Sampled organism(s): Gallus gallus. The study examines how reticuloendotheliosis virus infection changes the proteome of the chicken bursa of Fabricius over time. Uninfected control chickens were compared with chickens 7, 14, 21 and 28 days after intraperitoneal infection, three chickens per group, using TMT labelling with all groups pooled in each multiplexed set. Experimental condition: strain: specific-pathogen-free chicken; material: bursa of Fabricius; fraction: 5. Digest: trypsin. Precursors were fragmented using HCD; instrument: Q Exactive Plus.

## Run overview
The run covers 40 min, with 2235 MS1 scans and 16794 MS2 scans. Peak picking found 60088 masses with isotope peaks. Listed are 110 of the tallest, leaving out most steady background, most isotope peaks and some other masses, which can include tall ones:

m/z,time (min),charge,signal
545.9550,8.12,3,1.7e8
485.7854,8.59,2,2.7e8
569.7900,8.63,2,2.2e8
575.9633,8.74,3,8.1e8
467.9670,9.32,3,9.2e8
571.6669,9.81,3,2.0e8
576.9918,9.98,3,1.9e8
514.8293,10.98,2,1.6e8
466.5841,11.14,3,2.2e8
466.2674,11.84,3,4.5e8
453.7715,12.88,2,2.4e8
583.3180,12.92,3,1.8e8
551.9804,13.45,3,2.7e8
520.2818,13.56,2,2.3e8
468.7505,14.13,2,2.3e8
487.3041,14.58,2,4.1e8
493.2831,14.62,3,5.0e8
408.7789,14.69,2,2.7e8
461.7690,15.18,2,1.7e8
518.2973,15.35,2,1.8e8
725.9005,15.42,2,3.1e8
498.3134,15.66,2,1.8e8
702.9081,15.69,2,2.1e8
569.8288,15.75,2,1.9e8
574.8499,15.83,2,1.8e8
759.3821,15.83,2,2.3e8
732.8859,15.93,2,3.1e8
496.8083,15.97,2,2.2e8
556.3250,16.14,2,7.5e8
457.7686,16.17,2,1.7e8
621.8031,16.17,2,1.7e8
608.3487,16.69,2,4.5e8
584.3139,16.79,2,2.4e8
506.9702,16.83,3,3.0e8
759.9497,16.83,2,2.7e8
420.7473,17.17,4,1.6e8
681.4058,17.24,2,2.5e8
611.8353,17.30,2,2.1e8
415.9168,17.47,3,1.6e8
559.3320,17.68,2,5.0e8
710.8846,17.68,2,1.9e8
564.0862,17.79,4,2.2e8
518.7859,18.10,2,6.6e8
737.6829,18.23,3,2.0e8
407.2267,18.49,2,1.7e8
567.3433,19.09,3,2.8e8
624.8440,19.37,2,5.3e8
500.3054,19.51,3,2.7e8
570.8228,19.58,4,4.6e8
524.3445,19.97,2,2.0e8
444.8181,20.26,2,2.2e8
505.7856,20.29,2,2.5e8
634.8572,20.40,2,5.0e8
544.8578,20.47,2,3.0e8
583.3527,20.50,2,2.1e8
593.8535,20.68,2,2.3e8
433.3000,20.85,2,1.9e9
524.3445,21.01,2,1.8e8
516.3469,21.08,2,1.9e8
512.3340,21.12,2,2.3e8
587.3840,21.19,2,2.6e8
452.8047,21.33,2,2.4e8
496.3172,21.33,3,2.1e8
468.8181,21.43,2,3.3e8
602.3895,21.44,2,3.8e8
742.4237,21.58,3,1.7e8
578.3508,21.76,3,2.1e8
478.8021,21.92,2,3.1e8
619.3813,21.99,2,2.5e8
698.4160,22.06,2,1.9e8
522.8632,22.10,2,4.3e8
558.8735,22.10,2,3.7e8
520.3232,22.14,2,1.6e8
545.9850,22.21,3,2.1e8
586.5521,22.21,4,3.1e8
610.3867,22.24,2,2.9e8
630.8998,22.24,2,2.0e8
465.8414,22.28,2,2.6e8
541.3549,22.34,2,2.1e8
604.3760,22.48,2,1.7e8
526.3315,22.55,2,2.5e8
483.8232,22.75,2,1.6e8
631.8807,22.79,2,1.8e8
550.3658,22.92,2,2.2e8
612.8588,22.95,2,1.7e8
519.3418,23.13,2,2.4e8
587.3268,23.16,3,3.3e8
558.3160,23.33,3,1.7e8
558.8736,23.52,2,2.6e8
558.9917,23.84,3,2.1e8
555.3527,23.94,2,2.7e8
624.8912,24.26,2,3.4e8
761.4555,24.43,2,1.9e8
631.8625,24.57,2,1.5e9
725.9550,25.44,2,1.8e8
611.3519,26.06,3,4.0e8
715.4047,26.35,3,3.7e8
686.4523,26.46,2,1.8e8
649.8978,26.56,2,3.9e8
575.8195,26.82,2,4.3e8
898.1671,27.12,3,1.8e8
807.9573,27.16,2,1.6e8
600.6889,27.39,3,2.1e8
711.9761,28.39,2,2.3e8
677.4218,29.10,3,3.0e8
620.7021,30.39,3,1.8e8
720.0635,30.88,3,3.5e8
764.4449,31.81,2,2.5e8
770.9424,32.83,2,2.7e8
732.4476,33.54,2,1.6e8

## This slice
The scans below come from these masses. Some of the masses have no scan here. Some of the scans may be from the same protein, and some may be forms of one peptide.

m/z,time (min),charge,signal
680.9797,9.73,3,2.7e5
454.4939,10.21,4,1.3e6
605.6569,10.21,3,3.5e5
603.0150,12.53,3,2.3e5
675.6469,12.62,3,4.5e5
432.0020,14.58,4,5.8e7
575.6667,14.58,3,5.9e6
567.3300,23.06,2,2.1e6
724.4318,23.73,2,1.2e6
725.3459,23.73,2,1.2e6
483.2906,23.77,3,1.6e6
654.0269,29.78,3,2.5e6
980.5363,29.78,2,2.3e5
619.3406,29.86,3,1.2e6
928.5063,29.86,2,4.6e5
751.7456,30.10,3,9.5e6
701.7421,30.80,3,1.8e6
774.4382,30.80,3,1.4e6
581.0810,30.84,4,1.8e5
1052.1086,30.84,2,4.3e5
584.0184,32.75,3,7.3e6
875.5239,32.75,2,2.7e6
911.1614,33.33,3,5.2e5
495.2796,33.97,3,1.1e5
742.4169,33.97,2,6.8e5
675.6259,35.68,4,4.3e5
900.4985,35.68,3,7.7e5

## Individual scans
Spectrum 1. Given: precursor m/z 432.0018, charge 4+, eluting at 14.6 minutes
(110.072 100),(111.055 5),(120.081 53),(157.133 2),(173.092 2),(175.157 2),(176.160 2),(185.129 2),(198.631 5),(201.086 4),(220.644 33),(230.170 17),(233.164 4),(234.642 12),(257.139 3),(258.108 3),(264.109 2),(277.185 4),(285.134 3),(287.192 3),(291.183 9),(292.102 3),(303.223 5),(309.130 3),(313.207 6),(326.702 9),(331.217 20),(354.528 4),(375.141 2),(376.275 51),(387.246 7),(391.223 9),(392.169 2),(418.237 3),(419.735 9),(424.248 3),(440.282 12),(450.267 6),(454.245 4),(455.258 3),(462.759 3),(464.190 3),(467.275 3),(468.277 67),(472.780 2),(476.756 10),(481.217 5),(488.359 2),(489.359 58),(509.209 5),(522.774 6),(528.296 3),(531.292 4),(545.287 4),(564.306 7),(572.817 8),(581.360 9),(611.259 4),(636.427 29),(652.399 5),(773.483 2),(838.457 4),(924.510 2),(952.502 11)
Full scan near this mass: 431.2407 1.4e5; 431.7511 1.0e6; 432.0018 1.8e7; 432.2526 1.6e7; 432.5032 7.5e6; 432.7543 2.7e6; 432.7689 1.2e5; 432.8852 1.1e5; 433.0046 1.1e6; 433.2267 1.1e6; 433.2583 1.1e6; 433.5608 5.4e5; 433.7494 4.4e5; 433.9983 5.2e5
Peak labels: 376.28: y1 | 489.36: y2 | 636.43: y3 | 773.48: y4 | 387.25: y4^2+ | 472.78: y6^2+ | 572.82: y8^2+ | 331.22: b1 | 468.28: b2 | 234.64: b2^2+ | 581.36: b3 | 291.18: b3^2+ | 652.40: b4 | 326.70: b4^2+ | 391.22: b5^2+ | 838.46: b6 | 419.74: b6^2+ | 952.50: b7 | 476.76: b7^2+ | 545.29: b8^2+ | 528.30: y7-H2O^2+ | 564.31: y8-NH3^2+ | 450.27: b2-H2O | 303.22: a1 | 440.28: a2 | 924.51: a7 | 157.13: internal-IA-CO | 173.09: internal-AE-CO | 185.13: internal-IA | 201.09: internal-AE | 257.14: internal-HF-CO | 258.11: internal-AEG | 285.13: internal-HF | 309.13: internal-GNH | 110.07: imm H | 120.08: imm F | 230.17: cleaved tag
Proposed peptide: (tmt)-THIAEGNHFIK(tmt)
Posterior probability: 99%

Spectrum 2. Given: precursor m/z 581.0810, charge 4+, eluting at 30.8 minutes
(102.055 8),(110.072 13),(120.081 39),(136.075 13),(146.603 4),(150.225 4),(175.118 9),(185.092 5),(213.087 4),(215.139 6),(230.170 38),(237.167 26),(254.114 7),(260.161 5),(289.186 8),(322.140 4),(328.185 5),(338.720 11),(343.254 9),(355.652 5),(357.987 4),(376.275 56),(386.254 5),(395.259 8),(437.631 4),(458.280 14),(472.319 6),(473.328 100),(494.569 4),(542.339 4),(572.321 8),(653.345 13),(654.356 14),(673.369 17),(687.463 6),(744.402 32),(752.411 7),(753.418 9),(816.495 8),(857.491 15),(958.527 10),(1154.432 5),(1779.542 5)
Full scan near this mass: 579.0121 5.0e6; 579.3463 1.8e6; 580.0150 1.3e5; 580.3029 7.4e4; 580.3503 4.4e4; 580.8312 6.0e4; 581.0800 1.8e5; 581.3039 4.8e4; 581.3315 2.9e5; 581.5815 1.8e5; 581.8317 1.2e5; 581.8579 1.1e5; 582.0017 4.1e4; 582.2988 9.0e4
Peak labels: 376.28: y1 | 473.33: y2 | 237.17: y2^2+ | 687.46: y4 | 816.50: y5 | 343.25: b1 | 458.28: b2 | 572.32: b3 | 673.37: b4 | 744.40: b5 | 857.49: b6 | 958.53: b7 | 185.09: internal-PS | 215.14: internal-LT | 102.06: imm E | 136.08: imm Y | 230.17: cleaved tag
Proposed peptide: (tmt)-LDNTALTPSSYIETLPK(tmt)
Posterior probability: 99%

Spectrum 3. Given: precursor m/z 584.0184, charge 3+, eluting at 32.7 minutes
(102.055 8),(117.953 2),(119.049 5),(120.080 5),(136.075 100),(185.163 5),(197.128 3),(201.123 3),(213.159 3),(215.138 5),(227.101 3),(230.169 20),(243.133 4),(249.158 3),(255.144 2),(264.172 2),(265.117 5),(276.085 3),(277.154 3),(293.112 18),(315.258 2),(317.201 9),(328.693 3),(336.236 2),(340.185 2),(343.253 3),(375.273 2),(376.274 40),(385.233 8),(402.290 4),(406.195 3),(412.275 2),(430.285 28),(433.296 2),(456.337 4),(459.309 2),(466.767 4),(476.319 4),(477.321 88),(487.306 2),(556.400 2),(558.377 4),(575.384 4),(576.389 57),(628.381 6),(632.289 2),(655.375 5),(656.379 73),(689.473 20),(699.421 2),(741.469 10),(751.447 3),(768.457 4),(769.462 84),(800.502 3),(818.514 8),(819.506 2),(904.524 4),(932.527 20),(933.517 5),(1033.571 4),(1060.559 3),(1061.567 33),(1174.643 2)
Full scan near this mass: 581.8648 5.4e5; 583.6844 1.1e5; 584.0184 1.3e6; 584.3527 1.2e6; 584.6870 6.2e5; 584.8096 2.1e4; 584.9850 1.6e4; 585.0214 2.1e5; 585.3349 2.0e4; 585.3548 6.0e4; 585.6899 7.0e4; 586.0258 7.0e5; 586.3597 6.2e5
Peak labels: 376.27: y1 | 477.32: y2 | 576.39: y3 | 689.47: y4 | 818.51: y5 | 317.20: b1 | 430.29: b2 | 656.38: b4 | 769.46: b5 | 932.53: b6 | 1061.57: b7 | 1174.64: b8 | 459.31: y2-H2O | 558.38: y3-H2O | 336.24: y4-H2O^2+ | 800.50: y5-H2O | 412.28: b2-H2O | 751.45: b5-H2O | 402.29: a2 | 628.38: a4 | 741.47: a5 | 904.52: a6 | 1033.57: a7 | 185.16: internal-IV-CO | 201.12: internal-VT | 213.16: internal-IV | 215.14: internal-EL-CO | 227.10: internal-PE | 243.13: internal-EL | 249.16: internal-LY-CO | 265.12: internal-YE-CO | 277.15: internal-LY | 293.11: internal-YE | 340.19: internal-LPE | 406.20: internal-ELY | 632.29: internal-PELYE | 102.06: imm E | 136.08: imm Y | 230.17: cleaved tag
Proposed peptide: (tmt)-SLPELYEIVTK(tmt)
Posterior probability: 99%

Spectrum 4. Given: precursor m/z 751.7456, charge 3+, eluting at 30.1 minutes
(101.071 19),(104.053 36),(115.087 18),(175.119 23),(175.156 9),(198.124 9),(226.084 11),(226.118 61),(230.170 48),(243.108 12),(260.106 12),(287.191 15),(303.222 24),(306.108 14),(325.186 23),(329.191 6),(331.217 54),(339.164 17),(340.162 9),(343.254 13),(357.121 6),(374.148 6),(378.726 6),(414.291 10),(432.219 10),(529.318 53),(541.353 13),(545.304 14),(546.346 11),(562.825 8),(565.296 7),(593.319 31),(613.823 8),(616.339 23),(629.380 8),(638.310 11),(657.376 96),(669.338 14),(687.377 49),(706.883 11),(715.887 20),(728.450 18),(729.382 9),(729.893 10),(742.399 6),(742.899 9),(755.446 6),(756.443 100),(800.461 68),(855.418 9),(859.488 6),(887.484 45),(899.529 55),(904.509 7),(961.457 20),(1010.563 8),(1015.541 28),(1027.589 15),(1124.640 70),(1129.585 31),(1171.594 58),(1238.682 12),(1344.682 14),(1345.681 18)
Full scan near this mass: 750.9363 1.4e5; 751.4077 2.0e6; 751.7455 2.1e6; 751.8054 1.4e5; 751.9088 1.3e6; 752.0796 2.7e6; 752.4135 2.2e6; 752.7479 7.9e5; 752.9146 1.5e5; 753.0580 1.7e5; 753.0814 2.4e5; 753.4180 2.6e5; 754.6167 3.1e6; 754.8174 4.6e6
Peak labels: 175.12: y1 | 432.22: y3 | 545.30: y4 | 616.34: y5 | 687.38: y6 | 800.46: y7 | 899.53: y8 | 1027.59: y9 | 1124.64: y10 | 562.83: y10^2+ | 1238.68: y11 | 343.25: b1 | 414.29: b2 | 529.32: b3 | 657.38: b4 | 756.44: b5 | 887.48: b6 | 1015.54: b7 | 1129.59: b8 | 1010.56: y9-NH3 | 629.38: a4 | 728.45: a5 | 859.49: a6 | 198.12: internal-PQ-CO | 226.12: internal-PQ | 243.11: internal-QN | 260.11: internal-MQ | 325.19: internal-PQV | 340.16: internal-QNP | 374.15: internal-MQN | 101.07: imm Q | 104.05: imm M | 230.17: cleaved tag
Proposed peptide: (tmt)-LADQVMQNPQVLAALQER
Posterior probability: 99%

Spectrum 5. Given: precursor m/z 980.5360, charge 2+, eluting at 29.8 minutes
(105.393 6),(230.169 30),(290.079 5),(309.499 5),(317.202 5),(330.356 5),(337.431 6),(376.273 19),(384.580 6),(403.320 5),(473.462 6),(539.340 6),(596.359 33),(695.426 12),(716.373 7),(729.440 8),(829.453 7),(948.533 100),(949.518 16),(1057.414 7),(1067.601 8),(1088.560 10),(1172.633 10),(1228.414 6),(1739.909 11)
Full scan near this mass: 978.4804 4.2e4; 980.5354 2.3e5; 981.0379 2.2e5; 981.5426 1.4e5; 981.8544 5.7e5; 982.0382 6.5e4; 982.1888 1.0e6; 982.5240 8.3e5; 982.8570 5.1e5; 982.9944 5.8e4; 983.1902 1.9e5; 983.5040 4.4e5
Peak labels: 376.27: y1 | 539.34: y2 | 596.36: y3 | 695.43: y4 | 1067.60: y7 | 317.20: b1 | 716.37: b6-CH4SO | 829.45: b7-CH4SO | 1088.56: b9-CH4SO | 948.53: parent-CH4SO^2+ | 230.17: cleaved tag
Proposed peptide: (tmt)-SM(ox)STAGLMQLVGYK(tmt)
Posterior probability: 75%
Alternative assignments: (tmt)-SMSTAGLM(ox)QLVGYK(tmt) (confidence 15%)
The peaks do not settle the modification site.

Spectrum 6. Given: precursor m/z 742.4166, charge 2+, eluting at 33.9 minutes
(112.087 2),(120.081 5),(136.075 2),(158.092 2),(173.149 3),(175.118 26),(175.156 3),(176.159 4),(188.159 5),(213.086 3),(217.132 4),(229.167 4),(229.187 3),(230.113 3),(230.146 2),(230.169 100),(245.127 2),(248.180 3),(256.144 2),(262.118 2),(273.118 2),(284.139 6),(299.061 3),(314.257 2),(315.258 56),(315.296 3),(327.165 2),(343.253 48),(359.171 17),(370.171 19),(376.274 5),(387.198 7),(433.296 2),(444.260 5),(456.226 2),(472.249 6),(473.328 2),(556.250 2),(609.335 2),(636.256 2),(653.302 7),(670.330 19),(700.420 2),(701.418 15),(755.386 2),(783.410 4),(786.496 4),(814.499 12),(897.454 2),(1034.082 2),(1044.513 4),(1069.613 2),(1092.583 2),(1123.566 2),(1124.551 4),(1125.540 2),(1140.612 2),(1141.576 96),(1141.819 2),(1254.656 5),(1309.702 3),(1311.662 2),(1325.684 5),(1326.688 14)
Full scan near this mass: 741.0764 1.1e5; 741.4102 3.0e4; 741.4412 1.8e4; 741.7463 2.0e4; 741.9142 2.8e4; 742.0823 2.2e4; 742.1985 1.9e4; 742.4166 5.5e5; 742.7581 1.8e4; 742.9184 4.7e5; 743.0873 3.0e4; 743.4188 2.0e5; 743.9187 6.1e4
Peak labels: 175.12: y1 | 387.20: y3 | 670.33: y5 | 783.41: y6 | 897.45: y7 | 1044.51: y8 | 1141.58: y9 | 343.25: b1 | 701.42: b4 | 814.50: b5 | 1309.70: b9 | 158.09: y1-NH3 | 273.12: y2-NH3 | 370.17: y3-NH3 | 556.25: y4-NH3 | 653.30: y5-NH3 | 1123.57: y9-H2O | 1124.55: y9-NH3 | 315.26: a1 | 213.09: internal-PD | 217.13: internal-PF-CO | 245.13: internal-PF | 256.14: internal-PW-CO | 262.12: internal-FN | 284.14: internal-PW | 359.17: internal-PFN | 755.39: internal-PFNIPW | 112.09: imm R-NH3 | 120.08: imm F | 230.17: cleaved tag
Proposed peptide: (tmt)-IPFNIPWPDR
Posterior probability: 99%

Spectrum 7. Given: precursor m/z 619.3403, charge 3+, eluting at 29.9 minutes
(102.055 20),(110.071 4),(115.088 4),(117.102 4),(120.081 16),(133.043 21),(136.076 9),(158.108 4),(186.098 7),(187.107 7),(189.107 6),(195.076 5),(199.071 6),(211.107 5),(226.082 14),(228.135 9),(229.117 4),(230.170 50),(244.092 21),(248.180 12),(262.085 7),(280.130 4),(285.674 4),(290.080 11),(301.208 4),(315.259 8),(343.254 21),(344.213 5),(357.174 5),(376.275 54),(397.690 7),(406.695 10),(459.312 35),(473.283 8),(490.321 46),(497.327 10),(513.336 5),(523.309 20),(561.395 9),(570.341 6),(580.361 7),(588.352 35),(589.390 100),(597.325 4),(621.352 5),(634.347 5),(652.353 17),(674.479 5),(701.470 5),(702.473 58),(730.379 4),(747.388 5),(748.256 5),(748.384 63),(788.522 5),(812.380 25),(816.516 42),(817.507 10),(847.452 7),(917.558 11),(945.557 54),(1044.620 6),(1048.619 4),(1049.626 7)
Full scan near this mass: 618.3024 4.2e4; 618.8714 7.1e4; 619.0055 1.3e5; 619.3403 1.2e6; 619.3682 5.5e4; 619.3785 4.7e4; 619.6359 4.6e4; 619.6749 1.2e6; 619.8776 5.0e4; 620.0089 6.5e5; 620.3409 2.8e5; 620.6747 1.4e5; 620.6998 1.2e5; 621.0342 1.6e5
Peak labels: 376.28: y1 | 523.31: y2 | 652.35: y3 | 812.38: y4 | 406.70: y4^2+ | 343.25: b1 | 490.32: b2 | 589.39: b3 | 702.47: b4 | 816.52: b5 | 945.56: b6 | 1044.62: b7 | 459.31: y2-CH4SO | 588.35: y3-CH4SO | 634.35: y3-H2O | 748.38: y4-CH4SO | 397.69: y4-H2O^2+ | 847.45: y5-CH4SO | 315.26: a1 | 561.40: a3 | 674.48: a4 | 788.52: a5 | 917.56: a6 | 211.11: internal-EV-H2O | 226.08: internal-NE-H2O | 228.14: internal-IN | 229.12: internal-EV | 244.09: internal-NE | 262.09: internal-C(cam)E-CO | 290.08: internal-C(cam)E | 357.17: internal-INE | 102.06: imm E | 120.08: imm F | 133.04: imm C(cam) | 230.17: cleaved tag
Proposed peptide: (tmt)-LFVINEVC(cam)EM(ox)K(tmt)
Posterior probability: 99%

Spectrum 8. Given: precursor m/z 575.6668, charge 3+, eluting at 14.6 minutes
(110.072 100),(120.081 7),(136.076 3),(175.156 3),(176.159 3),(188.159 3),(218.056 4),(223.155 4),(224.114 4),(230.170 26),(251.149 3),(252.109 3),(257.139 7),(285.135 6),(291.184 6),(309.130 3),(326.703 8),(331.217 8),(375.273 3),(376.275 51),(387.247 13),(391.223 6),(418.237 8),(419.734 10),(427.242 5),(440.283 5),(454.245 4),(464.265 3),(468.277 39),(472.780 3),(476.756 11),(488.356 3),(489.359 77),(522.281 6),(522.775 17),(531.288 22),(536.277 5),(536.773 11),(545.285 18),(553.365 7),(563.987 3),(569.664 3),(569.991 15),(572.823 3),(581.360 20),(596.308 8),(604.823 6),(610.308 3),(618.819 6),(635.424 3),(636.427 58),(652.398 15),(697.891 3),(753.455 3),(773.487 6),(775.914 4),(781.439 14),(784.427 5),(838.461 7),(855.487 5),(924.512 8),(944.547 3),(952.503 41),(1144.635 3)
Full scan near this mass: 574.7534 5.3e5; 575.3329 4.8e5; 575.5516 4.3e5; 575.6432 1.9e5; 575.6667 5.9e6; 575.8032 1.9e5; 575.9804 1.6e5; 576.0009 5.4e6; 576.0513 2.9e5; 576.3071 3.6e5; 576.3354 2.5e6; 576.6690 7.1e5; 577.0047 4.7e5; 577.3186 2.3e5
The same neutral mass as scan 1, in a different charge state and at about the same time. Shared peaks include that scan's b8^2+, y1, y2, y3, y4, y4^2+, y6^2+ and y8^2+.
Peak labels: 376.28: y1 | 489.36: y2 | 636.43: y3 | 773.49: y4 | 387.25: y4^2+ | 944.55: y6 | 472.78: y6^2+ | 1144.64: y8 | 572.82: y8^2+ | 697.89: y10^2+ | 331.22: b1 | 468.28: b2 | 581.36: b3 | 291.18: b3^2+ | 652.40: b4 | 326.70: b4^2+ | 781.44: b5 | 391.22: b5^2+ | 838.46: b6 | 419.73: b6^2+ | 952.50: b7 | 476.76: b7^2+ | 545.29: b8^2+ | 618.82: b9^2+ | 464.27: y6-NH3^2+ | 536.28: b8-H2O^2+ | 536.77: b8-NH3^2+ | 610.31: b9-NH3^2+ | 440.28: a2 | 553.37: a3 | 924.51: a7 | 569.66: parent-H2O^3+ | 569.99: parent-NH3^3+ | 223.16: internal-HI-CO | 224.11: internal-NH-CO | 251.15: internal-HI | 252.11: internal-NH | 257.14: internal-HF-CO | 285.14: internal-HF | 309.13: internal-GNH | 110.07: imm H | 120.08: imm F | 230.17: cleaved tag
Proposed peptide: (tmt)-THIAEGNHFIK(tmt)
Posterior probability: 99%

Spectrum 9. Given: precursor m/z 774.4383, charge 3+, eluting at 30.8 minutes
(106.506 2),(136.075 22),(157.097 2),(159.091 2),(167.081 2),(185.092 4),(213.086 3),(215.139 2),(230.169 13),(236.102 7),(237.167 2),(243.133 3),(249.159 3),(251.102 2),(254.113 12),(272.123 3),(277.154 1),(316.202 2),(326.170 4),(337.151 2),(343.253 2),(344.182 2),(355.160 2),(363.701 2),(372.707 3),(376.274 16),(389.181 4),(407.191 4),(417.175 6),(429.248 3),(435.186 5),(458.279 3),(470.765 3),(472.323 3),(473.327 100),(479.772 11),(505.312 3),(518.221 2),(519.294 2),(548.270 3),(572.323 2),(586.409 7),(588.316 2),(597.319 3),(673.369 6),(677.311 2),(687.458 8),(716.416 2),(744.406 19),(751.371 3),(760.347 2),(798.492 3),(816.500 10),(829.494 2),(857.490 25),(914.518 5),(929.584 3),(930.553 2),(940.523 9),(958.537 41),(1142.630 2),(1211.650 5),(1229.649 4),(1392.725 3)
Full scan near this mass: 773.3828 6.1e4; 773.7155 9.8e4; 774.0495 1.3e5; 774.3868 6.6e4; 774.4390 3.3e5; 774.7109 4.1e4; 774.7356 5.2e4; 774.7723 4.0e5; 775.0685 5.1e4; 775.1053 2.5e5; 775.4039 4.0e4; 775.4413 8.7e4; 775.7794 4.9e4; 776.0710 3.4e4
The same neutral mass as scan 2, at another charge and at about the same time. Shared peaks include scan 2's b5, b6, b7, y1, y2, y2^2+, y4 and y5.
Peak labels: 376.27: y1 | 473.33: y2 | 237.17: y2^2+ | 586.41: y3 | 687.46: y4 | 816.50: y5 | 929.58: y6 | 343.25: b1 | 458.28: b2 | 572.32: b3 | 673.37: b4 | 744.41: b5 | 857.49: b6 | 958.54: b7 | 1142.63: b9 | 1229.65: b10 | 1392.73: b11 | 798.49: y5-H2O | 940.52: b7-H2O | 1211.65: b10-H2O | 716.42: a5 | 829.49: a6 | 157.10: internal-PS-CO | 167.08: internal-PS-H2O | 185.09: internal-PS | 215.14: internal-LT | 243.13: internal-IE | 249.16: internal-YI-CO | 251.10: internal-SY | 254.11: internal-PSS-H2O | 272.12: internal-PSS | 277.15: internal-YI | 326.17: internal-IET-H2O | 344.18: internal-IET | 435.19: internal-PSSY | 548.27: internal-PSSYI | 677.31: internal-PSSYIE | 136.08: imm Y | 230.17: cleaved tag
Proposed peptide: (tmt)-LDNTALTPSSYIETLPK(tmt)
Posterior probability: 99%

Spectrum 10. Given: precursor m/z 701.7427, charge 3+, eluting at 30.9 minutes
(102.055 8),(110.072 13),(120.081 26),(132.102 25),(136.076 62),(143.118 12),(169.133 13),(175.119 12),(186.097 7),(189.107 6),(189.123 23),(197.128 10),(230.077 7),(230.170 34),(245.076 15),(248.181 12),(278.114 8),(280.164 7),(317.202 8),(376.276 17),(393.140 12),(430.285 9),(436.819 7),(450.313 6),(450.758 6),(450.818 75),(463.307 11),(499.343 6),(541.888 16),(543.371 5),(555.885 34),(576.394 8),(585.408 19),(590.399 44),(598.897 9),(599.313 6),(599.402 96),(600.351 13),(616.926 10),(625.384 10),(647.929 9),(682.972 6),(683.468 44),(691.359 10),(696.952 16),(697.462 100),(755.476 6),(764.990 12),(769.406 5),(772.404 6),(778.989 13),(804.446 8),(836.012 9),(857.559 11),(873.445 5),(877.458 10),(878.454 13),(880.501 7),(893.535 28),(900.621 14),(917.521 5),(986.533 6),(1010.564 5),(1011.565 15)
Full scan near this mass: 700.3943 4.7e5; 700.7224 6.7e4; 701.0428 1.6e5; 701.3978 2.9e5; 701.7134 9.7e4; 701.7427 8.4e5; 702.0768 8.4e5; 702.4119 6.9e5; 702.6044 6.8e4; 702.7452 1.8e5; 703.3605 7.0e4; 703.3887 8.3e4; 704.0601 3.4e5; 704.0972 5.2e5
Peak labels: 132.10: y1 | 189.12: y2 | 317.20: b1 | 430.29: b2 | 543.37: b3 | 900.62: b4 | 450.82: b4^2+ | 499.34: b5^2+ | 555.89: b6^2+ | 599.40: b7^2+ | 647.93: b8^2+ | 697.46: b9^2+ | 778.99: b10^2+ | 836.01: b11^2+ | 893.54: b12^2+ | 590.40: b7-H2O^2+ | 169.13: internal-PV-CO | 197.13: internal-PV | 230.08: internal-ND | 245.08: internal-DE | 278.11: internal-YN | 393.14: internal-YND | 102.06: imm E | 136.08: imm Y | 230.17: cleaved tag
Proposed peptide: (tmt)-SILK(tmt)PLSPVYNDEGL
Posterior probability: 99%

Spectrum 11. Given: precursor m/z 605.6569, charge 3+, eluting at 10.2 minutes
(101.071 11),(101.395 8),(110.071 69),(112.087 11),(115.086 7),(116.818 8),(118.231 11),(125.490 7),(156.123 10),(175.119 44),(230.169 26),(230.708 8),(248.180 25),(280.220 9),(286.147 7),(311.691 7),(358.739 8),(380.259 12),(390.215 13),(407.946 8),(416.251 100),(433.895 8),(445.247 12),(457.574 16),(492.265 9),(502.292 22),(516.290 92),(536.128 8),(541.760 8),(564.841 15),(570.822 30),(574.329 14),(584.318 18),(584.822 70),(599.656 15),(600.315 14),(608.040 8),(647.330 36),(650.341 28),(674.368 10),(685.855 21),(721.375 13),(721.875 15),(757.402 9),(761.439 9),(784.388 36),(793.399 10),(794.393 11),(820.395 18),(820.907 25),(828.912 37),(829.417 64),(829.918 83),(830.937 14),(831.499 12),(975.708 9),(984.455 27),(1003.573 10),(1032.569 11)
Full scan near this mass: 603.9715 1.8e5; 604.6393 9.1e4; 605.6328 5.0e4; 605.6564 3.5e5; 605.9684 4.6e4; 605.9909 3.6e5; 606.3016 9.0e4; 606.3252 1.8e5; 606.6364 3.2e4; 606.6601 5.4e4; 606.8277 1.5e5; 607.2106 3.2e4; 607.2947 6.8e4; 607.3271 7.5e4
Peak labels: 175.12: y1 | 445.25: y4 | 516.29: y5 | 647.33: y6 | 784.39: y7 | 984.46: y9 | 358.74: b2^2+ | 831.50: b3 | 416.25: b3^2+ | 584.82: b6^2+ | 650.34: b7^2+ | 685.86: b8^2+ | 721.38: b9^2+ | 286.15: y2-NH3 | 599.66: parent-H2O^3+ | 101.07: imm Q | 110.07: imm H | 112.09: imm R-NH3 | 230.17: cleaved tag | 721.88: b9^2+ isotope
Proposed peptide: (tmt)-K(tmt)EDAEHMAAAQR
Posterior probability: 99%

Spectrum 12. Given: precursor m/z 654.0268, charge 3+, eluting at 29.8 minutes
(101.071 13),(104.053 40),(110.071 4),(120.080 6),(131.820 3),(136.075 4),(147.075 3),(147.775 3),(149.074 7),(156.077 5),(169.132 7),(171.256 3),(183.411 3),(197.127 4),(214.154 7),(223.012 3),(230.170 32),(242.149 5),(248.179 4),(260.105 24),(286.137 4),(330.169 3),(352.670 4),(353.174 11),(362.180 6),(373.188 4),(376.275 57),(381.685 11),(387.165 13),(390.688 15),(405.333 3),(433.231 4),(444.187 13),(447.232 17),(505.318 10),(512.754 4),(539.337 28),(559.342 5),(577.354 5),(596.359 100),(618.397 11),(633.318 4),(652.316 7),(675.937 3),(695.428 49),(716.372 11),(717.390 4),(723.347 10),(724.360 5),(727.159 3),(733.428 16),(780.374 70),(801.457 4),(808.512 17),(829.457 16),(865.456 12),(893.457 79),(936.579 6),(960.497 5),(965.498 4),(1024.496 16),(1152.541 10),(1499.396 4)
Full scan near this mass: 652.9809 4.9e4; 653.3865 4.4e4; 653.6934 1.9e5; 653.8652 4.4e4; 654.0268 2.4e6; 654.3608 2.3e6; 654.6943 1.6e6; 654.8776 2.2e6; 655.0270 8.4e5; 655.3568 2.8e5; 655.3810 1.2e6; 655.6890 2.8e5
Peak labels: 376.28: y1 | 539.34: y2 | 596.36: y3 | 695.43: y4 | 808.51: y5 | 652.32: b4 | 723.35: b5 | 780.37: b6 | 893.46: b7 | 1024.50: b8 | 716.37: b6-CH4SO | 829.46: b7-CH4SO | 960.50: b8-CH4SO | 214.15: internal-QL-CO | 242.15: internal-QL | 260.11: internal-MQ | 373.19: internal-LMQ | 101.07: imm Q | 104.05: imm M | 136.08: imm Y | 230.17: cleaved tag
Proposed peptide: (tmt)-SM(ox)STAGLMQLVGYK(tmt)
Posterior probability: 99%

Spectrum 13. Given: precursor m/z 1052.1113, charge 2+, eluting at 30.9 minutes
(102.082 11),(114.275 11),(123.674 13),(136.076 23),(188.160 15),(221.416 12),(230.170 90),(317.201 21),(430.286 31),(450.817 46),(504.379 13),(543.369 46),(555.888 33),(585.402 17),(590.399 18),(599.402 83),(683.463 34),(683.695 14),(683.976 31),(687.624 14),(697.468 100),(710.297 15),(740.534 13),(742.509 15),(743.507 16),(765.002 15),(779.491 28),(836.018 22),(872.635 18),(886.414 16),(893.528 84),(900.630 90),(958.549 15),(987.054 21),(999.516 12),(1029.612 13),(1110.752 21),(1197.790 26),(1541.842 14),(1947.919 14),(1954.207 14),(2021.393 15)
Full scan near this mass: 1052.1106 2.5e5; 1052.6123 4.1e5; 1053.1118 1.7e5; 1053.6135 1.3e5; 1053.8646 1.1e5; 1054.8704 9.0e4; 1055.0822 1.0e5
Same neutral mass as scan 10, in a different charge state and at about the same time. Shared peaks include scan 10's b1, b2, b3, b4, b7^2+, b9^2+, b11^2+ and b12^2+.
Peak labels: 710.30: y6 | 317.20: b1 | 430.29: b2 | 543.37: b3 | 900.63: b4 | 1110.75: b6 | 1197.79: b7 | 599.40: b7^2+ | 697.47: b9^2+ | 836.02: b11^2+ | 893.53: b12^2+ | 590.40: b7-H2O^2+ | 872.64: a4 | 136.08: imm Y | 230.17: cleaved tag
Proposed peptide: (tmt)-SILK(tmt)PLSPVYNDEGL
Posterior probability: 99%

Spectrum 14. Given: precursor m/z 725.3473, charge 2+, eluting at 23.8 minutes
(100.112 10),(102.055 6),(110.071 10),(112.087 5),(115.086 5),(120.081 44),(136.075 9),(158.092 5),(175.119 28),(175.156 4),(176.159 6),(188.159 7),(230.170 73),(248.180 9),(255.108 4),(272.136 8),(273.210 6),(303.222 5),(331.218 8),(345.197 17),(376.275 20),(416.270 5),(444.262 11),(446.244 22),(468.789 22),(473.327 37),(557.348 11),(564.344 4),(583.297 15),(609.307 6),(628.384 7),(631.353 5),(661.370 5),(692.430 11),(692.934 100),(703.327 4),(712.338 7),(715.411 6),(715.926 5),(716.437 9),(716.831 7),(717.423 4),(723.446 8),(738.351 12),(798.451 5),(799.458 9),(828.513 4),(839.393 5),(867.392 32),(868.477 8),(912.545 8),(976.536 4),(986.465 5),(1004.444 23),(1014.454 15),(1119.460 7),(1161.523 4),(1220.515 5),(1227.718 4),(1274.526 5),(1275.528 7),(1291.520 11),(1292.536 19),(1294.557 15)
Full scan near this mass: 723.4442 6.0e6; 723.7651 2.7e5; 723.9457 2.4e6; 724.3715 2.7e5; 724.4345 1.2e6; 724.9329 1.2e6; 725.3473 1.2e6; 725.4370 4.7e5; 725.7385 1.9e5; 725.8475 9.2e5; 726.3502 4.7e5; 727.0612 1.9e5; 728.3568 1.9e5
Peak labels: 175.12: y1 | 583.30: y4 | 712.34: y5 | 1004.44: y7 | 1119.46: y8 | 331.22: b1 | 446.24: b2 | 609.31: b3 | 738.35: b4 | 867.39: b5 | 1014.45: b6 | 1161.52: b7 | 158.09: y1-NH3 | 272.14: y2-NH3 | 303.22: a1 | 839.39: a5 | 986.47: a6 | 716.83: parent-NH3^2+ | 102.06: imm E | 112.09: imm R-NH3 | 120.08: imm F | 136.08: imm Y | 230.17: cleaved tag
Proposed peptide: (tmt)-TDYEEFFNR
Posterior probability: 99%

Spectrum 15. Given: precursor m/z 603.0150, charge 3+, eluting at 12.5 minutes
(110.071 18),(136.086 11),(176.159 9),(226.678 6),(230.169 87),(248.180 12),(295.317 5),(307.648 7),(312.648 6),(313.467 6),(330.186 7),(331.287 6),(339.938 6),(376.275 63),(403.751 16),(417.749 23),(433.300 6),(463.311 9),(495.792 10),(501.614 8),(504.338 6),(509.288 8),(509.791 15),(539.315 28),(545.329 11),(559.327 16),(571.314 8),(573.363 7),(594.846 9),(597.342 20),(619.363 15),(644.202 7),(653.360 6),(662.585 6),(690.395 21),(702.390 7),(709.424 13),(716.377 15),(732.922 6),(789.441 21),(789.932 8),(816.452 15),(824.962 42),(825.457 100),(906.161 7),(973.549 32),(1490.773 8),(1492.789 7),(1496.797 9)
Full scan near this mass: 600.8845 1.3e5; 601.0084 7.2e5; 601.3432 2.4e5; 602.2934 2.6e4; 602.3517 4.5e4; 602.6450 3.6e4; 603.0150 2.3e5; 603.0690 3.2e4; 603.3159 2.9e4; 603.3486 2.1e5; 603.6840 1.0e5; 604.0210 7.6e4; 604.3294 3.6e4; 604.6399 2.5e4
Peak labels: 376.28: y1 | 619.36: y3 | 690.40: y4 | 973.55: y7 | 709.42: y9^2+ | 417.75: b3^2+ | 509.79: b5^2+ | 559.33: b6^2+ | 594.85: b7^2+ | 716.38: b9^2+ | 597.34: parent-NH3^3+ | 230.17: cleaved tag
Proposed peptide: (tmt)-C(cam)SK(tmt)PSVANEK(tmt)
Posterior probability: 80%

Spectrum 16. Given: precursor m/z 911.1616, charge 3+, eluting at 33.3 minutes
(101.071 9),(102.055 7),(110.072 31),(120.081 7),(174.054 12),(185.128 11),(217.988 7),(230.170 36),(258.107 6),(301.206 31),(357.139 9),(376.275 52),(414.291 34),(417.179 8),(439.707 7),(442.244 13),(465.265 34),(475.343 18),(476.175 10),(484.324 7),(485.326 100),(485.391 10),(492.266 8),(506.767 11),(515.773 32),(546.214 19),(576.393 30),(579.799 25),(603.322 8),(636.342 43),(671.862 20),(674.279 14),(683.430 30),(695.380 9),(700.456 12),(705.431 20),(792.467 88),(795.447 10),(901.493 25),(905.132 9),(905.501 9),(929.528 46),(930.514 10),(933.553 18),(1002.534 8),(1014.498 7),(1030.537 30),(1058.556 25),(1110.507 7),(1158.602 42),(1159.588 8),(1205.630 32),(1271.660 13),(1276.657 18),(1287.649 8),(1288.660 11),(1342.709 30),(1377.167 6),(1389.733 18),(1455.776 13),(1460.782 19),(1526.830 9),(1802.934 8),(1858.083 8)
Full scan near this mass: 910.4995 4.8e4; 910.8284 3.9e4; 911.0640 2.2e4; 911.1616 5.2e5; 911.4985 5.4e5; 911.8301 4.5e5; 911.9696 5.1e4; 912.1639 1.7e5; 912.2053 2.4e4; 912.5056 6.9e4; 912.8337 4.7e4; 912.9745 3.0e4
Peak labels: 376.28: y1 | 475.34: y2 | 576.39: y3 | 705.43: y4 | 792.47: y5 | 929.53: y6 | 465.27: y6^2+ | 1058.56: y7 | 1205.63: y8 | 603.32: y8^2+ | 1276.66: y9 | 1389.73: y10 | 695.38: y10^2+ | 1460.78: y11 | 1159.59: y18^2+ | 301.21: b1 | 414.29: b2 | 485.33: b3 | 683.43: b5 | 901.49: b6 | 1030.54: b7 | 1158.60: b8 | 1271.66: b9 | 1342.71: b10 | 1455.78: b11 | 1526.83: b12 | 1802.93: b14 | 905.50: parent-NH3^3+ | 185.13: internal-LA | 258.11: internal-EQ | 476.18: internal-W(diox)EQ | 546.21: internal-PTW(diox)E | 674.28: internal-PTW(diox)EQ | 101.07: imm Q | 102.06: imm E | 110.07: imm H | 120.08: imm F | 230.17: cleaved tag
Proposed peptide: (tmt)-ALAPTW(diox)EQLALAFEHSETVK(tmt)
Posterior probability: 90%

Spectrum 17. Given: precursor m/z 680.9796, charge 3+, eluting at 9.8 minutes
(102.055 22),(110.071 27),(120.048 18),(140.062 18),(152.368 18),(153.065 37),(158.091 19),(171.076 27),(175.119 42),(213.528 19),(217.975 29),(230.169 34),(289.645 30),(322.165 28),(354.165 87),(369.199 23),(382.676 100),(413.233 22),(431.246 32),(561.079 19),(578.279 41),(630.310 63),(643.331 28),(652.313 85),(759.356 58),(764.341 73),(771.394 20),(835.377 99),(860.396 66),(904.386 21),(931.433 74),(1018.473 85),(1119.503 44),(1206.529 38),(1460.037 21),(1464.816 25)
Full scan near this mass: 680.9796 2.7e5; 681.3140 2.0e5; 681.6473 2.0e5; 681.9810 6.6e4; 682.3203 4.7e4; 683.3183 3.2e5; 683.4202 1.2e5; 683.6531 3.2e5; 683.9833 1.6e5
Peak labels: 175.12: y1 | 369.20: y3 | 630.31: y5 | 759.36: y6 | 860.40: y7 | 931.43: y8 | 1018.47: y9 | 1119.50: y10 | 1206.53: y11 | 431.25: b2 | 578.28: b3 | 764.34: b5 | 835.38: b6 | 158.09: y1-NH3 | 413.23: b2-H2O | 904.39: b7-H2O | 102.06: imm E | 110.07: imm H | 230.17: cleaved tag
Proposed peptide: (tmt)-NSM(ox)EGASTSATENFGHR
Posterior probability: 99%

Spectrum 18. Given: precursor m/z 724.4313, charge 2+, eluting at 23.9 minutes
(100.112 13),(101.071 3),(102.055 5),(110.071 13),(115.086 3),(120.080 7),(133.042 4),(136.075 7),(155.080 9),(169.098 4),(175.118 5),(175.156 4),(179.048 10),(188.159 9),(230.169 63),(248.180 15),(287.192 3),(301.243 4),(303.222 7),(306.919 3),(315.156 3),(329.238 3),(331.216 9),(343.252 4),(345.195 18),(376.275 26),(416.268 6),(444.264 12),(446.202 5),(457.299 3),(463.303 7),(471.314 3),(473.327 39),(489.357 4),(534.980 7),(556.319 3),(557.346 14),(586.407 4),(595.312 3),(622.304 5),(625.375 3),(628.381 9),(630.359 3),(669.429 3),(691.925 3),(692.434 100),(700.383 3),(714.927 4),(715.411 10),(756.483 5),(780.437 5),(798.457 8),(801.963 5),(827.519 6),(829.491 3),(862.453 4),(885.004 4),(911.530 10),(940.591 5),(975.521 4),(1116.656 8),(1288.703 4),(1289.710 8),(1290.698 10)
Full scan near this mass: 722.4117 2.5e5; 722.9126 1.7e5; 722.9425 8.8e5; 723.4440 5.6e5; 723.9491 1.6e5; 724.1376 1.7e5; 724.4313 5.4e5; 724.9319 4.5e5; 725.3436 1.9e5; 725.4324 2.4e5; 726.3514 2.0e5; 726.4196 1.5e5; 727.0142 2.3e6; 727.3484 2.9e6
Peak labels: 376.28: y1 | 473.33: y2 | 586.41: y3 | 345.20: b1 | 444.26: b2 | 557.35: b3 | 628.38: b4 | 715.41: b5 | 862.45: b6 | 975.52: b7 | 827.52: y6-CH4SO | 940.59: y7-CH4SO | 911.53: b7-CH4SO | 416.27: a2 | 692.43: parent-CH4SO^2+ | 230.17: cleaved tag
Proposed peptide: (tmt)-DVLASM(ox)IPK(tmt)
Posterior probability: 99%

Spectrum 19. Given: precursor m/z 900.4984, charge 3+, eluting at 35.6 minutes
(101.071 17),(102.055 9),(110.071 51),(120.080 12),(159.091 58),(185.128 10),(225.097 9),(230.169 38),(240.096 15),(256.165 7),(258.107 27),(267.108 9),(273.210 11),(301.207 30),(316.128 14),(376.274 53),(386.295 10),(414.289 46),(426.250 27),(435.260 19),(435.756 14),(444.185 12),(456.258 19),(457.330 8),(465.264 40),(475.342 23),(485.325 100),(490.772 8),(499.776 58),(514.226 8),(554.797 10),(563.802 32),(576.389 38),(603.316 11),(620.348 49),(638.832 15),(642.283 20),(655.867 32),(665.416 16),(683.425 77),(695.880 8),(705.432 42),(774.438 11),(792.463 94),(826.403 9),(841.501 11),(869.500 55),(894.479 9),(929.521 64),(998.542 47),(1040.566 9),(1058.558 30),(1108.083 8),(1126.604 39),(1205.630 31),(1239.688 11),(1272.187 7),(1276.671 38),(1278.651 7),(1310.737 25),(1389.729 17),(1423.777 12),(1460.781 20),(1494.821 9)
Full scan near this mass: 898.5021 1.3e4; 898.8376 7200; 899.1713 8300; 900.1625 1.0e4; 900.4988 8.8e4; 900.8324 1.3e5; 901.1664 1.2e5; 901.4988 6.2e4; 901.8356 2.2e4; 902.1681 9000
Compared with scan 16, the neutral mass is about 31.99 Da lighter. The peaks in common include that scan's y5, y6, y6^2+, y7, y8, y8^2+, y9 and y11. Shifted by that mass: scan 16's b6 to 869.50, b7 to 998.54, b8 to 1126.60, b9 to 1239.69, b10 to 1310.74.
Peak labels: 376.27: y1 | 475.34: y2 | 576.39: y3 | 705.43: y4 | 792.46: y5 | 929.52: y6 | 465.26: y6^2+ | 1058.56: y7 | 1205.63: y8 | 603.32: y8^2+ | 1276.67: y9 | 638.83: y9^2+ | 1460.78: y11 | 1108.08: y17^2+ | 301.21: b1 | 414.29: b2 | 485.33: b3 | 683.43: b5 | 869.50: b6 | 998.54: b7 | 1126.60: b8 | 1239.69: b9 | 1310.74: b10 | 456.26: y6-H2O^2+ | 665.42: b5-H2O | 273.21: a1 | 386.30: a2 | 457.33: a3 | 185.13: internal-LA | 225.10: internal-HS | 240.10: internal-EQ-H2O | 256.17: internal-ALA | 258.11: internal-EQ | 267.11: internal-EH | 316.13: internal-WE | 444.19: internal-WEQ | 514.23: internal-PTWE | 642.28: internal-PTWEQ | 101.07: imm Q | 102.06: imm E | 110.07: imm H | 120.08: imm F | 159.09: imm W | 230.17: cleaved tag
Proposed peptide: (tmt)-ALAPTWEQLALAFEHSETVK(tmt)
Posterior probability: 99%

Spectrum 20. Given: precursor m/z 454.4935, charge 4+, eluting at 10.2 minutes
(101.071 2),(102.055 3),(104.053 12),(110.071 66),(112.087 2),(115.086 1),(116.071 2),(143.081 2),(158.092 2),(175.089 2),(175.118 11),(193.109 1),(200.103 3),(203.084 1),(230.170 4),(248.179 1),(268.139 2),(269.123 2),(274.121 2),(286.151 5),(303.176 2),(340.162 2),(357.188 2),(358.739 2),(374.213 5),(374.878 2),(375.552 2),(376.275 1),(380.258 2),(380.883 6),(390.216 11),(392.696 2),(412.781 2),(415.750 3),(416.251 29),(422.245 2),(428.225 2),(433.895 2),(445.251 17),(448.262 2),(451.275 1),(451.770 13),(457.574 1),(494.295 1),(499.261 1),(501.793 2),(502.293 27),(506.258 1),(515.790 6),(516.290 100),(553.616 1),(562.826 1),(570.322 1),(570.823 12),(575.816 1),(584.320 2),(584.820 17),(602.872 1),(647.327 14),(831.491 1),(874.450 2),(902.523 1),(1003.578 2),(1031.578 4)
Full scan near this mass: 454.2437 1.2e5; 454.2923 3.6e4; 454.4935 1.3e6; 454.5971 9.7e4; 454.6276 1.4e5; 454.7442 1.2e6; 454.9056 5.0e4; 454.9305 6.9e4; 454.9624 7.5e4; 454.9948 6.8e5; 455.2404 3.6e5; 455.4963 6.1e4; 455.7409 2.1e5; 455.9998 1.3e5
Same neutral mass as scan 11, in a different charge state and at about the same time. Shared peaks include scan 11's b2^2+, b3, b3^2+, b6^2+, y1, y4, y5 and y6.
Peak labels: 175.12: y1 | 303.18: y2 | 374.21: y3 | 445.25: y4 | 516.29: y5 | 647.33: y6 | 392.70: y7^2+ | 358.74: b2^2+ | 831.49: b3 | 416.25: b3^2+ | 451.77: b4^2+ | 1031.58: b5 | 584.82: b6^2+ | 390.22: b6^3+ | 433.90: b7^3+ | 457.57: b8^3+ | 158.09: y1-NH3 | 286.15: y2-NH3 | 357.19: y3-NH3 | 428.23: y4-NH3 | 499.26: y5-NH3 | 575.82: b6-H2O^2+ | 1003.58: a5 | 115.09: internal-AA-CO | 143.08: internal-AA | 175.09: internal-MA-CO | 200.10: internal-AQ | 203.08: internal-MA | 274.12: internal-MAA | 101.07: imm Q | 102.06: imm E | 104.05: imm M | 110.07: imm H | 112.09: imm R-NH3 | 230.17: cleaved tag
Proposed peptide: (tmt)-K(tmt)EDAEHMAAAQR
Posterior probability: 99%

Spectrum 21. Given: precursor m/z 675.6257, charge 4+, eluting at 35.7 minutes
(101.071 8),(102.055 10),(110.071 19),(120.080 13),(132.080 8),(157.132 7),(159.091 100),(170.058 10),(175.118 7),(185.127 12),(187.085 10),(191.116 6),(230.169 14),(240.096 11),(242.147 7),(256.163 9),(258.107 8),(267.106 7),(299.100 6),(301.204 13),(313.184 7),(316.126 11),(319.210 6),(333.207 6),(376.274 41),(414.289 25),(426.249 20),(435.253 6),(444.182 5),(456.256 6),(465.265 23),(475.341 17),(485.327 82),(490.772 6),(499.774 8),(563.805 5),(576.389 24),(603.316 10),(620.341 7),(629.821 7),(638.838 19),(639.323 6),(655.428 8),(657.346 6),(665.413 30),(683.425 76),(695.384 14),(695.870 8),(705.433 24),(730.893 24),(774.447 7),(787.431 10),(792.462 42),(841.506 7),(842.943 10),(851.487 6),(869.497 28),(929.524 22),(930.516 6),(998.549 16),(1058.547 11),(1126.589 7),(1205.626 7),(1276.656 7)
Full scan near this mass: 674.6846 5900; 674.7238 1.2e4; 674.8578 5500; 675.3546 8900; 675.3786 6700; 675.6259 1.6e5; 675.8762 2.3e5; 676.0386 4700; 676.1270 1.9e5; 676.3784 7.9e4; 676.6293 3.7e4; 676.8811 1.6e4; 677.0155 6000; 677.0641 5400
Same neutral mass as scan 19, at another charge and at about the same time. Shared peaks include scan 19's y5, y6, y6^2+, y7, y8, y8^2+, y9 and y9^2+.
Peak labels: 376.27: y1 | 475.34: y2 | 576.39: y3 | 705.43: y4 | 792.46: y5 | 929.52: y6 | 465.27: y6^2+ | 1058.55: y7 | 1205.63: y8 | 603.32: y8^2+ | 1276.66: y9 | 638.84: y9^2+ | 695.38: y10^2+ | 730.89: y11^2+ | 787.43: y12^2+ | 851.49: y13^2+ | 301.20: b1 | 414.29: b2 | 485.33: b3 | 683.43: b5 | 869.50: b6 | 998.55: b7 | 1126.59: b8 | 774.45: y5-H2O | 456.26: y6-H2O^2+ | 629.82: y9-H2O^2+ | 842.94: y13-NH3^2+ | 665.41: b5-H2O | 655.43: a5 | 841.51: a6 | 157.13: internal-LA-CO | 185.13: internal-LA | 240.10: internal-EQ-H2O | 242.15: internal-QL | 256.16: internal-ALA | 258.11: internal-EQ | 267.11: internal-EH | 313.18: internal-QLA | 316.13: internal-WE | 444.18: internal-WEQ | 101.07: imm Q | 102.06: imm E | 110.07: imm H | 120.08: imm F | 159.09: imm W | 230.17: cleaved tag
Proposed peptide: (tmt)-ALAPTWEQLALAFEHSETVK(tmt)
Posterior probability: 99%

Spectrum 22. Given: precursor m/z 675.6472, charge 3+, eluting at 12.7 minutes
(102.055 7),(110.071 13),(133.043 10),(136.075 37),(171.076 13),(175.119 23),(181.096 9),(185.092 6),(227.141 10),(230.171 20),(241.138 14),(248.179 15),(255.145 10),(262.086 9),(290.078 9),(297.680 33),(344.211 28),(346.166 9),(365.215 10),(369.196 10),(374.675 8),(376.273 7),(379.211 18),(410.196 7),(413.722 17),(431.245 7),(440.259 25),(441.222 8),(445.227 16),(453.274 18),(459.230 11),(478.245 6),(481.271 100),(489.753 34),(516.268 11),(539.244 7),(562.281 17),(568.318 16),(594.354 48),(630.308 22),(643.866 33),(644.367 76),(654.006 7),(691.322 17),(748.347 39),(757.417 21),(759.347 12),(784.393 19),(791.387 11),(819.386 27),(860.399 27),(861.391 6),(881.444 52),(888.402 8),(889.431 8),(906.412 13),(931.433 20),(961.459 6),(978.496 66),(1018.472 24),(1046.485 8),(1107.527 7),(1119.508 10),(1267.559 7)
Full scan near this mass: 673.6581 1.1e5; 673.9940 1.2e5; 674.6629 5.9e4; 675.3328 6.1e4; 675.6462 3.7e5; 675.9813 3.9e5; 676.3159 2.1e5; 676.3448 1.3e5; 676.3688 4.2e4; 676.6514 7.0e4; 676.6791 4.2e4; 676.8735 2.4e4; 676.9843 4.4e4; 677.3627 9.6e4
Against scan 17, the neutral mass is about 16.00 Da lighter. The peaks in common include scan 17's y1, y3, y5, y6, y7, y8, y9 and y10. Moved by the same mass: that scan's b3 to 562.28, b5 to 748.35, b6 to 819.39.
Peak labels: 175.12: y1 | 369.20: y3 | 516.27: y4 | 630.31: y5 | 759.35: y6 | 860.40: y7 | 931.43: y8 | 1018.47: y9 | 1119.51: y10 | 344.21: b1 | 431.25: b2 | 562.28: b3 | 691.32: b4 | 748.35: b5 | 819.39: b6 | 906.41: b7 | 888.40: b7-H2O | 791.39: a6 | 102.06: imm E | 110.07: imm H | 230.17: cleaved tag
Proposed peptide: (tmt)-NSMEGASTSATENFGHR
Posterior probability: 99%

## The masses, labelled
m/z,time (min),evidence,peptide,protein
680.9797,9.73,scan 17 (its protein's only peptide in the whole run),(tmt)-NSM(ox)EGASTSATENFGHR,FBXO11 (rests on one peptide)
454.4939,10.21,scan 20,(tmt)-K(tmt)EDAEHMAAAQR,ARFGEF2
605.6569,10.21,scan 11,(tmt)-K(tmt)EDAEHMAAAQR,ARFGEF2
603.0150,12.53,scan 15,(tmt)-C(cam)SK(tmt)PSVANEK(tmt) (uncertain),"ARFGEF2, if the peptide is right"
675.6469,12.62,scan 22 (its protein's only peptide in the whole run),(tmt)-NSMEGASTSATENFGHR,FBXO11 (rests on one peptide)
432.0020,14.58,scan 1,(tmt)-THIAEGNHFIK(tmt),Thioredoxin domain-containing protein 5 (Q5ZIM7)
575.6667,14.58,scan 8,(tmt)-THIAEGNHFIK(tmt),Thioredoxin domain-containing protein 5 (Q5ZIM7)
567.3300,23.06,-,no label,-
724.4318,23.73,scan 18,(tmt)-DVLASM(ox)IPK(tmt),Citrate synthase (A0A8V1A0Y3)
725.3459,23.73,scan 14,(tmt)-TDYEEFFNR,Ubiquinol-cytochrome c chaperone domain-containing protein (Q5ZIZ3)
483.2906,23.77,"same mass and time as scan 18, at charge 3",(tmt)-DVLASM(ox)IPK(tmt),Citrate synthase (A0A8V1A0Y3)
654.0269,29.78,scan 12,(tmt)-SM(ox)STAGLMQLVGYK(tmt),Citrate synthase (A0A8V1A0Y3)
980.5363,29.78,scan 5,(tmt)-SM(ox)STAGLMQLVGYK(tmt) (site uncertain),Citrate synthase (A0A8V1A0Y3)
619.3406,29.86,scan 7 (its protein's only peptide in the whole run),(tmt)-LFVINEVC(cam)EM(ox)K(tmt),Ribosome biogenesis protein BRX1 homolog (Q5ZLV9) (rests on one peptide)
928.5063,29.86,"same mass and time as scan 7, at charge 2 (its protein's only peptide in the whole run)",(tmt)-LFVINEVC(cam)EM(ox)K(tmt),Ribosome biogenesis protein BRX1 homolog (Q5ZLV9) (rests on one peptide)
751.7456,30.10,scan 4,(tmt)-LADQVMQNPQVLAALQER,NAP1L4
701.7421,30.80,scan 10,(tmt)-SILK(tmt)PLSPVYNDEGL,Ubiquinol-cytochrome c chaperone domain-containing protein (Q5ZIZ3)
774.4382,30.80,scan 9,(tmt)-LDNTALTPSSYIETLPK(tmt),NAP1L4
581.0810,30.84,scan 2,(tmt)-LDNTALTPSSYIETLPK(tmt),NAP1L4
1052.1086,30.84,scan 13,(tmt)-SILK(tmt)PLSPVYNDEGL,Ubiquinol-cytochrome c chaperone domain-containing protein (Q5ZIZ3)
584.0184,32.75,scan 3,(tmt)-SLPELYEIVTK(tmt),FUCA2
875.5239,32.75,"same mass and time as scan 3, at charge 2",(tmt)-SLPELYEIVTK(tmt),FUCA2
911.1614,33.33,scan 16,(tmt)-ALAPTW(diox)EQLALAFEHSETVK(tmt),Thioredoxin domain-containing protein 5 (Q5ZIM7)
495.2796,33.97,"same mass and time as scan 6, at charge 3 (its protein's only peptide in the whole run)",(tmt)-IPFNIPWPDR,TBC1D23 (rests on one peptide)
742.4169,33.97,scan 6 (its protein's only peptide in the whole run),(tmt)-IPFNIPWPDR,TBC1D23 (rests on one peptide)
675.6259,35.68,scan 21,(tmt)-ALAPTWEQLALAFEHSETVK(tmt),Thioredoxin domain-containing protein 5 (Q5ZIM7)
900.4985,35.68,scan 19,(tmt)-ALAPTWEQLALAFEHSETVK(tmt),Thioredoxin domain-containing protein 5 (Q5ZIM7)

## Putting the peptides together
- Scans 1, 8, 16, 19 and 21: 2 peptides of Thioredoxin domain-containing protein 5 (RCJMB04_24o2, Q5ZIM7). These scans cover residues 183-193 and 204-223 of its 414 residues.
- Scans 2, 4 and 9: 2 peptides of Nucleosome assembly protein 1 like 4 (NAP1L4, A0A8V0ZQR9). These scans cover residues 78-112 of its 424 residues.
- Scans 5, 12 and 18: 2 peptides of Citrate synthase (CS, A0A8V1A0Y3). These scans cover residues 39-47 and 455-468 of its 511 residues.
- Scans 10, 13 and 14: 2 peptides of Ubiquinol-cytochrome c chaperone domain-containing protein (RCJMB04_22h24, Q5ZIZ3). These scans cover residues 131-139 and 288-302 of its 302 residues.